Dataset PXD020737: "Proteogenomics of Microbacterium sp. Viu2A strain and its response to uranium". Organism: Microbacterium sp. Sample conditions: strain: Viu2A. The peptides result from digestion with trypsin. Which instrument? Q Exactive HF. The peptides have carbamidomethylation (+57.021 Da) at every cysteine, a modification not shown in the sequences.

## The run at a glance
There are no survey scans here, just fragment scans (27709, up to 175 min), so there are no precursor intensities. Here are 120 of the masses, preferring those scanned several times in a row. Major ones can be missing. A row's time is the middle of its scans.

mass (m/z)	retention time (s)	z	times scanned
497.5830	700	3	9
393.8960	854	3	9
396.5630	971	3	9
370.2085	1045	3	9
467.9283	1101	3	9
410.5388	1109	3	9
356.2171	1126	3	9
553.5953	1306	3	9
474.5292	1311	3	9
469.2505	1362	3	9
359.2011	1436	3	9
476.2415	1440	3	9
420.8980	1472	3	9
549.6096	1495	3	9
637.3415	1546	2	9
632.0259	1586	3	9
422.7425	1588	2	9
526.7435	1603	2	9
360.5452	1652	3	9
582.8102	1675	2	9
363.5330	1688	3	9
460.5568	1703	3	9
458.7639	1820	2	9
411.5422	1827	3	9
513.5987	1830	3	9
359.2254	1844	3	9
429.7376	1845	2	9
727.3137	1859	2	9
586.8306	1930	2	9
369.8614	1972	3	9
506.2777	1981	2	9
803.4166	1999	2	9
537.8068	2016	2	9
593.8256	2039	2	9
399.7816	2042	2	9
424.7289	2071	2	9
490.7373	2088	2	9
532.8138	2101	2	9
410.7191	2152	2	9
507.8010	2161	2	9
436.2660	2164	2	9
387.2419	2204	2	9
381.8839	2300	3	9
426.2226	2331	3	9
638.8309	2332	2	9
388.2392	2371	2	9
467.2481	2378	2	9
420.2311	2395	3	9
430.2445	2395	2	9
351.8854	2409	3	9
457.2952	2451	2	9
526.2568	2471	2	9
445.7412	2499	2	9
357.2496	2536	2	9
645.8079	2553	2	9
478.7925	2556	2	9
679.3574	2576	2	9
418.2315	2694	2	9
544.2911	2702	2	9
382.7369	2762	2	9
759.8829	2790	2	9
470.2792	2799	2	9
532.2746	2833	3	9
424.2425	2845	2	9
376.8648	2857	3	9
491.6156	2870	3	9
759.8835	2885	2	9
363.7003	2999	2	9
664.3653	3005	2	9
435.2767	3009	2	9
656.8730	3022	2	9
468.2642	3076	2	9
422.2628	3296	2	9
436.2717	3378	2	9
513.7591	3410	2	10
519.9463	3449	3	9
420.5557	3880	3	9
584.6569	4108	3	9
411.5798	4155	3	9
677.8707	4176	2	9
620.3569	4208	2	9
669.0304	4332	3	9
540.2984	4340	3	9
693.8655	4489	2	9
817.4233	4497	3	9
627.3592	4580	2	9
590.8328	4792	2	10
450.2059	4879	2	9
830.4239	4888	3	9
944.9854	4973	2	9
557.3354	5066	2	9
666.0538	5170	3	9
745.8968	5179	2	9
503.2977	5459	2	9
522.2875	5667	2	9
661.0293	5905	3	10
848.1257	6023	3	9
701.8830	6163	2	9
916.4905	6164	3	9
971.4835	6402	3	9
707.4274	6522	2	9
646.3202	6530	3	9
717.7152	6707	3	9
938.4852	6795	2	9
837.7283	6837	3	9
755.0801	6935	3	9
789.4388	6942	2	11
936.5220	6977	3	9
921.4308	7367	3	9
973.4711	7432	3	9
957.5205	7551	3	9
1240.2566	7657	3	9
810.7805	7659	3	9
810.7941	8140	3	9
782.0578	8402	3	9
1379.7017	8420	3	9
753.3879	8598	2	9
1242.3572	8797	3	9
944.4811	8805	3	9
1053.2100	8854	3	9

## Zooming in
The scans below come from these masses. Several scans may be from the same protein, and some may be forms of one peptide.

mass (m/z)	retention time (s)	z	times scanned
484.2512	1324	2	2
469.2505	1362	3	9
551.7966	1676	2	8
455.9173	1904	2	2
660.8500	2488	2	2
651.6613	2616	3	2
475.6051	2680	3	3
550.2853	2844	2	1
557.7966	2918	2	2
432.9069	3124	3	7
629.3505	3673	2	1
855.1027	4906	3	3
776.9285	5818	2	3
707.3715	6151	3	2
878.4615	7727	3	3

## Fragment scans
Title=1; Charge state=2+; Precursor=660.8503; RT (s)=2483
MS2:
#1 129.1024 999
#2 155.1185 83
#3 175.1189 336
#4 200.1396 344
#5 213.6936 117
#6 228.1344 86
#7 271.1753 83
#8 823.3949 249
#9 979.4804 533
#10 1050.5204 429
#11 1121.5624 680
Interpreted peaks:
y(1) +R	175.1189
y(7)	823.3949
y(9) +GV	979.4804
y(10) +A	1050.5204
y(11) +A	1121.5624
b(2) +AK	200.1396
b(3) +A	271.1753
internal AGV	228.1344
Proposed peptide: AKAAGVSEAVFDR 90%
Source protein: 50S ribosomal protein L18 (rplR, A0ACD4B450, Microbacterium maritypicum)

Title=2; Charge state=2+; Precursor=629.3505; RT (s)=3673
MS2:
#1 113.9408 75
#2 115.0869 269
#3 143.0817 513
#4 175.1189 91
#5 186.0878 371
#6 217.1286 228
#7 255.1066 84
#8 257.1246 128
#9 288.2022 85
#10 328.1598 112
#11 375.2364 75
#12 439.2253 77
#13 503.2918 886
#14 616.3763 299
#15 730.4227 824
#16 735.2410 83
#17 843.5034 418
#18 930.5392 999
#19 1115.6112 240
Interpreted peaks:
y(1) +R	175.1189
y(3) +LS	375.2364
y(5) +GA	503.2918
y(6) +I	616.3763
y(7) +N	730.4227
y(8) +L	843.5034
y(9) +S	930.5392
y(11) +GQ	1115.6112
b(2) +AA	143.0817
b(4) +GQ	328.1598
a(2)	115.0869
internal GQ	186.0878
internal AGQ	257.1246
Proposed peptide: AAGQSLNIGALSR 99%
Source protein: GntR family transcriptional regulator (PWF71_02420, A0AAJ6AP43, Microbacterium maritypicum)

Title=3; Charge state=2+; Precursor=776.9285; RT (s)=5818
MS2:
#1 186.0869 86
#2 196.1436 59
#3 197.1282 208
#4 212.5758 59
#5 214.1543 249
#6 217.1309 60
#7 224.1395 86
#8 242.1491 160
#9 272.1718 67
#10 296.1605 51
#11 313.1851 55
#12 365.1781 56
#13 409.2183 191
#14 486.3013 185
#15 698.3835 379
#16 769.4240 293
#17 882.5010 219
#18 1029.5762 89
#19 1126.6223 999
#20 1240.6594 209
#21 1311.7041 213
Interpreted peaks:
y(2) +PR	272.1718
y(4) +LT	486.3013
y(6) +PD	698.3835
y(7) +A	769.4240
y(8) +L	882.5010
y(9) +F	1029.5762
y(10) +P	1126.6223
y(11) +N	1240.6594
y(12) +A	1311.7041
b(2) +QL	242.1491
b(3) +A	313.1851
b(2)-H2O	224.1395
b(3)-NH3	296.1605
b(4)-H2O	409.2183
a(2)	214.1543
internal AN	186.0869
Proposed peptide: QLANPFLAPDLTPR 99%
Source protein: DEAD/DEAH box helicase (F6W70_06750, A0A4Y4B7R8, Microbacterium maritypicum)

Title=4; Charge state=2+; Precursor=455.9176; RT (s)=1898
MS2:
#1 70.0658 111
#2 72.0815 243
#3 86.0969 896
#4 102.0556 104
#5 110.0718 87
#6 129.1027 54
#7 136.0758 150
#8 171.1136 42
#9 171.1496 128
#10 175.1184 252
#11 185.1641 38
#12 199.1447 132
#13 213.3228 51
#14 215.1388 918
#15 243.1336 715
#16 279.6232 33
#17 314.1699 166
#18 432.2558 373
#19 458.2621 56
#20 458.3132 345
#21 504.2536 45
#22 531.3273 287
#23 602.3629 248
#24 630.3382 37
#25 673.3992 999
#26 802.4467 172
Interpreted peaks: none made
Proposed peptide: no peptide assigned

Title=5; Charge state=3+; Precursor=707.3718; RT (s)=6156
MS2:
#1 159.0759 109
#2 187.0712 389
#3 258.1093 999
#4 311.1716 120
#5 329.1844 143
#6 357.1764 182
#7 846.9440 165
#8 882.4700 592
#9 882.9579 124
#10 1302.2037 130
Interpreted peaks:
y(15)++	846.9440
y(16)++ +A	882.4700
b(2) +AD	187.0712
b(3) +A	258.1093
b(4) +V	357.1764
a(2)	159.0759
a(4)	329.1844
Proposed peptide: ADAVADATLSDVYDRVGLLR 60%
Source protein: Tryptophan--tRNA ligase (trpS, A0AAJ5VDB3, Microbacterium maritypicum), if the peptide is right

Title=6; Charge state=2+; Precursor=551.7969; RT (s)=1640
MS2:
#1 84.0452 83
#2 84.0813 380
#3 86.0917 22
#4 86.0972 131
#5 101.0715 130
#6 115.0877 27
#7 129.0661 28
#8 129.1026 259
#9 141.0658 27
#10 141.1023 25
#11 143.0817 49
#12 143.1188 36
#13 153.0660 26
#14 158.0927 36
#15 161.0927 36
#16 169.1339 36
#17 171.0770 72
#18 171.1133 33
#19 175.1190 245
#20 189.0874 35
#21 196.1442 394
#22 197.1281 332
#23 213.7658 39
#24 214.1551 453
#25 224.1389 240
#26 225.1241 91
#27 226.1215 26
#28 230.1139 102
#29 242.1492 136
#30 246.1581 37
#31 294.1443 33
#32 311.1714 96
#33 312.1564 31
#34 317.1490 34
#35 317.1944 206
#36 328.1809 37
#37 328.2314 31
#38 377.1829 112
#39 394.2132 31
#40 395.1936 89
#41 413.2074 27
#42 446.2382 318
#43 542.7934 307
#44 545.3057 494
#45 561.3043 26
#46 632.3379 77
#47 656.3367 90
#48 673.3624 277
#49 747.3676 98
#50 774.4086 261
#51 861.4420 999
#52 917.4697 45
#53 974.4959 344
Interpreted peaks:
y(1) +R	175.1190
y(2) +A	246.1581
y(3) +A	317.1944
y(4) +E	446.2382
y(5) +V	545.3057
y(6) +Q	673.3624
y(7) +T	774.4086
y(8) +S	861.4420
b(2) +QL	242.1492
y(1)-NH3	158.0927
y(6)-NH3	656.3367
y(6)-H2O++	328.1809
b(2)-H2O	224.1389
b(2)-NH3	225.1241
b(3)-H2O	311.1714
b(3)-NH3	312.1564
b(4)-NH3	413.2074
a(1)	101.0715
a(2)	214.1551
precursor-H2O++	542.7934
internal AA-CO	115.0877
internal AA	143.0817
internal ST-CO	161.0927
internal ST-H2O	171.0770
internal ST	189.0874
internal TQ	230.1139
immonium E-H2O	84.0452
immonium L/I	86.0972
Proposed peptide: QLSTQVEAAR 99%
Source protein: Sugar ABC transporter substrate-binding protein (xylF, A0A4Y4BA09, Microbacterium maritypicum)

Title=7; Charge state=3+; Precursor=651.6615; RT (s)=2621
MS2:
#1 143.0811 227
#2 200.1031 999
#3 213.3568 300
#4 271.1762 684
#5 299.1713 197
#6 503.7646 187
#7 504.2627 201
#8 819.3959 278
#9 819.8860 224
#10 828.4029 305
Interpreted peaks:
y(9)++	503.7646
b(2) +AA	143.0811
b(3) +G	200.1031
b(4) +V	299.1713
y(15)-NH3++	819.3959
a(4)	271.1762
y(9)++ M+1	504.2627
Proposed peptide: AAGVSEAVFDRGGNRYAGR 60%
Source protein: 50S ribosomal protein L18 (rplR, A0ACD4B450, Microbacterium maritypicum), if the peptide is right

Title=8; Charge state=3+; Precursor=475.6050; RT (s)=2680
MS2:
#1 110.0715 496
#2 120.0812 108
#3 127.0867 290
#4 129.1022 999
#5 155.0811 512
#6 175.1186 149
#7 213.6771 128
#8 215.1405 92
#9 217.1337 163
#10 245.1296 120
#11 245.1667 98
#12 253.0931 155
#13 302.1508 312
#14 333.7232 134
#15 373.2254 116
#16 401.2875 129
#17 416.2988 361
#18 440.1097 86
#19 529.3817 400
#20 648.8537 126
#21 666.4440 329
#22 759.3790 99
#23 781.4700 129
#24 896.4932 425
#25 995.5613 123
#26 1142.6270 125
Interpreted peaks:
y(3) +LRK	416.2988
y(4) +L	529.3817
y(5) +H	666.4440
y(5)++	333.7232
y(6) +D	781.4700
y(7) +D	896.4932
y(8) +V	995.5613
y(9) +F	1142.6270
y(11)++ +GP	648.8537
b(7)	759.3790
y(1)-H2O	129.1022
internal GP-CO	127.0867
internal GP	155.0811
internal PF-CO	217.1337
internal PF	245.1296
internal DH	253.0931
internal GPF	302.1508
immonium H	110.0715
immonium F	120.0812
Proposed peptide: KGPFVDDHLLRK 99%
Source protein: 30S ribosomal protein S19 (rpsS, A0ACD4B4A0, Microbacterium maritypicum)

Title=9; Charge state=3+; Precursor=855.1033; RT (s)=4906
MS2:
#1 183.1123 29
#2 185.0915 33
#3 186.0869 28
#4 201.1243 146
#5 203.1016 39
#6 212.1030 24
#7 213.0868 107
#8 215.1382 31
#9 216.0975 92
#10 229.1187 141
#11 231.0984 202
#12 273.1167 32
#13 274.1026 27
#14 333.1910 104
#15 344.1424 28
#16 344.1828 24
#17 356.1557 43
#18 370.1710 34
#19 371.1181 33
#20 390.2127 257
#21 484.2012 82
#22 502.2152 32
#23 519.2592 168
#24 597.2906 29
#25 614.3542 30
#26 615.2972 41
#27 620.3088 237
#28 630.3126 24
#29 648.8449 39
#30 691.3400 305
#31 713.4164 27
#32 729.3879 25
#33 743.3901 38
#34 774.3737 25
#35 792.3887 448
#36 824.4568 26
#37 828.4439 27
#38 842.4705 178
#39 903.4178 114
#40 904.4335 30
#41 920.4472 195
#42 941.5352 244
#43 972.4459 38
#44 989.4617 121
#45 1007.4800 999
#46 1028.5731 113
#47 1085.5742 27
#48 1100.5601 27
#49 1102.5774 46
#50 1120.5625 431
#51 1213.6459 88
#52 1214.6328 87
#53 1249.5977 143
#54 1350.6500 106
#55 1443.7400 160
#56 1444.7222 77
Interpreted peaks:
y(2) +WK	333.1910
y(3) +G	390.2127
y(4) +E	519.2592
y(5) +T	620.3088
y(6) +A	691.3400
y(7) +T	792.3887
y(8) +Q	920.4472
y(9) +S	1007.4800
y(10) +I	1120.5625
y(11) +E	1249.5977
y(12) +T	1350.6500
b(2) +ID	229.1187
b(3) +D	344.1424
b(5) +GT	502.2152
b(6) +L	615.2972
b(7) +K	743.3901
b(8) +V	842.4705
b(9) +V	941.5352
b(10) +S	1028.5731
b(11) +G	1085.5742
b(12) +Q	1213.6459
b(14) +TE	1443.7400
y(7)-H2O	774.3737
y(8)-NH3	903.4178
y(9)-H2O	989.4617
b(5)-H2O	484.2012
b(6)-H2O	597.2906
b(8)-H2O	824.4568
b(13)-H2O++	648.8449
a(2)	201.1243
internal GQ	186.0869
internal TE-CO	203.1016
internal TE-H2O	213.0868
internal TL	215.1382
internal SQ	216.0975
internal TE	231.0984
internal DGT	274.1026
internal TEI	344.1828
Proposed peptide: IDDGTLKVVSGQTEISQTATEGWK 99%
Source protein: Sugar ABC transporter substrate-binding protein (xylF, A0A4Y4BA09, Microbacterium maritypicum)

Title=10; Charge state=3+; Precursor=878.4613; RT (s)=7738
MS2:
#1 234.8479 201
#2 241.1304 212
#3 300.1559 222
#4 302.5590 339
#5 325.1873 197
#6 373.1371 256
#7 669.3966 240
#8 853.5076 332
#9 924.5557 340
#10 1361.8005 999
Interpreted peaks:
y(5)	669.3966
y(7) +AL	853.5076
y(8) +A	924.5557
y(12)	1361.8005
b(3) +ALD	300.1559
internal PVQ	325.1873
internal DGEA	373.1371
Proposed peptide: ALDGEAVEESAAEPVQLAALMHLLR 60%
Source protein: DEAD/DEAH box helicase (F6W70_06750, A0A4Y4B7R8, Microbacterium maritypicum), if the peptide is right

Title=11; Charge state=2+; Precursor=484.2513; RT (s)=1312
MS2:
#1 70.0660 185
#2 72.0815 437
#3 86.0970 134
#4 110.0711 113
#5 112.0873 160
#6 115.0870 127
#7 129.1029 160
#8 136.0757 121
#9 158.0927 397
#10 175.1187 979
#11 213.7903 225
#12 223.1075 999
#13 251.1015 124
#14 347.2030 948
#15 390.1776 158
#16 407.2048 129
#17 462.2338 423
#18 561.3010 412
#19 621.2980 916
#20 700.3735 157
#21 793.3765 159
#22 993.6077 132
Interpreted peaks:
y(1) +R	175.1187
y(3) +AT	347.2030
y(4) +D	462.2338
b(6)	621.2980
b(8) +AT	793.3765
y(1)-NH3	158.0927
y(4)-NH3++	223.1075
immonium P	70.0660
immonium L/I	86.0970
immonium H	110.0711
immonium R-NH3	112.0873
Proposed peptide: SHPAIDATR 45%
Source protein: Cephalosporin-C deacetylase (axeA, A0A4Y3QP28, Microbacterium testaceum), if the peptide is right

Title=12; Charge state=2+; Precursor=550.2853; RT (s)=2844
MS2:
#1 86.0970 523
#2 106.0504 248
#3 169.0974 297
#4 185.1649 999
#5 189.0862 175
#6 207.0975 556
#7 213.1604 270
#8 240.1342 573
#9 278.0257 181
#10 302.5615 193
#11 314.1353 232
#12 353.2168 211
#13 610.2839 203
Interpreted peaks:
y(1) +S	106.0504
y(2) +T	207.0975
b(2) +LV	213.1604
y(2)-H2O	189.0862
a(2)	185.1649
internal PA	169.0974
internal PAA	240.1342
internal PDT	314.1353
immonium L/I	86.0970
Proposed peptide: LVPAAPDTGATS 90%
Source protein: PH domain-containing protein (F6W70_08480, A0AAD3X4T3, Microbacterium maritypicum)

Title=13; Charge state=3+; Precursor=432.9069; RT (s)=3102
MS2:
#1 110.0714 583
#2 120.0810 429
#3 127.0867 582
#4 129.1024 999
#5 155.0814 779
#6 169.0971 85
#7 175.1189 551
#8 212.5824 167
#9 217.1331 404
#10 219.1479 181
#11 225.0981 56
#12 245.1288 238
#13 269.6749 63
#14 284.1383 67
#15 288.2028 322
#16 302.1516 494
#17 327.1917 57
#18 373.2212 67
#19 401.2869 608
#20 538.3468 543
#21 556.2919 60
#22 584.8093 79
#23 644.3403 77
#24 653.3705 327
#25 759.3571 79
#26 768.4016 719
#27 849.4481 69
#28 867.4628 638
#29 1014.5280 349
Against scan 8, this peptide measures about 128.09 Da lighter. Shifted by that mass, divided by the ion's charge: that scan's y(3) to 288.2028 (y(2) here), y(4) to 401.2869 (y(3) here), y(5) to 538.3468 (y(4) here), y(5)++ to 269.6749 (y(4)++ here), y(6) to 653.3705 (y(5) here).
Interpreted peaks:
y(1) +R	175.1189
y(2) +L	288.2028
y(3) +L	401.2869
y(4) +H	538.3468
y(4)++	269.6749
y(5) +D	653.3705
y(5)++	327.1917
y(6) +D	768.4016
y(7) +V	867.4628
y(8) +F	1014.5280
y(9)++ +P	556.2919
y(10)++ +G	584.8093
b(6)	644.3403
b(7) +D	759.3571
y(7)-H2O	849.4481
b(2)-NH3	169.0971
internal GP-CO	127.0867
internal GP	155.0814
internal PF-CO	217.1331
internal PF	245.1288
internal GPF	302.1516
immonium H	110.0714
immonium F	120.0810
Proposed peptide: KGPFVDDHLLR 99%
Source protein: 30S ribosomal protein S19 (rpsS, A0ACD4B4A0, Microbacterium maritypicum)

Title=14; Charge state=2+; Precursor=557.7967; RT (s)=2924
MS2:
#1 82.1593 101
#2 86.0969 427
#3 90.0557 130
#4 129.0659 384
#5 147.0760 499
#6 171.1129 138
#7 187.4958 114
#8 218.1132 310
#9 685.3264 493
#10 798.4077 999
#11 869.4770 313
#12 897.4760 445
Interpreted peaks:
y(1) +A	90.0557
y(2) +G	147.0760
y(3) +A	218.1132
b(2) +GL	171.1129
b(7)	685.3264
b(8) +L	798.4077
b(9) +V	897.4760
y(2)-H2O	129.0659
a(9)	869.4770
immonium L/I	86.0969
Proposed peptide: GLRGGDELVAGA 99%
Source protein: Methionyl-tRNA formyltransferase (fmt, A0AAD3X869, Microbacterium maritypicum)

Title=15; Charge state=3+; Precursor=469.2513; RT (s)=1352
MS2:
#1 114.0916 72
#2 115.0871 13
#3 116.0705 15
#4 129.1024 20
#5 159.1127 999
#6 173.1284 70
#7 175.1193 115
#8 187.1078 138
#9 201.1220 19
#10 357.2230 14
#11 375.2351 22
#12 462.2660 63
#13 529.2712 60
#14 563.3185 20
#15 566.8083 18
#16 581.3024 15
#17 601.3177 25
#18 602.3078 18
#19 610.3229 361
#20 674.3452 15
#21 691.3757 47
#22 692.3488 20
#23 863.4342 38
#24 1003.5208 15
Interpreted peaks:
y(1) +R	175.1193
y(3) +TV	375.2351
y(4) +S	462.2660
y(5) +T	563.3185
y(6) +Q	691.3757
y(10)++	566.8083
y(11)++ +S	610.3229
b(2) +SV	187.1078
y(3)-H2O	357.2230
y(6)-NH3	674.3452
y(11)-H2O++	601.3177
a(2)	159.1127
internal SI-CO	173.1284
internal SI	201.1220
Proposed peptide: SVSIRGDQTSTVR 99%
Source protein: DEAD/DEAH box helicase (F6W70_06750, A0A4Y4B7R8, Microbacterium maritypicum)

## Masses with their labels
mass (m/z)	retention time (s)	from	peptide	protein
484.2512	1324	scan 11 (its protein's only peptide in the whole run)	SHPAIDATR (only a guess)	axeA, if the peptide is right (rests on one peptide)
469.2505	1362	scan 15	SVSIRGDQTSTVR	DEAD/DEAH box helicase (A0A4Y4B7R8)
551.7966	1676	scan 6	QLSTQVEAAR	xylF
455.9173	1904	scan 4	unassigned	-
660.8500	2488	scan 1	AKAAGVSEAVFDR	rplR
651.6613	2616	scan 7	AAGVSEAVFDRGGNRYAGR (uncertain)	rplR, if the peptide is right
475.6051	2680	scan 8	KGPFVDDHLLRK	rpsS
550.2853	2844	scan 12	LVPAAPDTGATS	PH domain-containing protein (A0AAD3X4T3)
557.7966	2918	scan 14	GLRGGDELVAGA	fmt
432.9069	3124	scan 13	KGPFVDDHLLR	rpsS
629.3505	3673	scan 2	AAGQSLNIGALSR	GntR family transcriptional regulator (A0AAJ6AP43)
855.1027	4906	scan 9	IDDGTLKVVSGQTEISQTATEGWK	xylF
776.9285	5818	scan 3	QLANPFLAPDLTPR	DEAD/DEAH box helicase (A0A4Y4B7R8)
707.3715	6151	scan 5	ADAVADATLSDVYDRVGLLR (uncertain)	trpS, if the peptide is right
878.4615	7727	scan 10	ALDGEAVEESAAEPVQLAALMHLLR (uncertain)	DEAD/DEAH box helicase (A0A4Y4B7R8), if the peptide is right

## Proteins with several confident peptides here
- Scans 3 and 15: 2 peptides of DEAD/DEAH box helicase (F6W70_06750, A0A4Y4B7R8, Microbacterium maritypicum). These scans cover residues 165-178 and 580-592 of its 714 residues. Scan 10 may belong here too.
- Scans 6 and 9: 2 peptides of Sugar ABC transporter substrate-binding protein (xylF, A0A4Y4BA09, Microbacterium maritypicum). These scans cover residues 115-124 and 205-228 of its 371 residues.
- Scans 8 and 13: 2 peptides of 30S ribosomal protein S19 (rpsS, A0ACD4B4A0, Microbacterium maritypicum). These scans cover residues 7-18 of its 93 residues.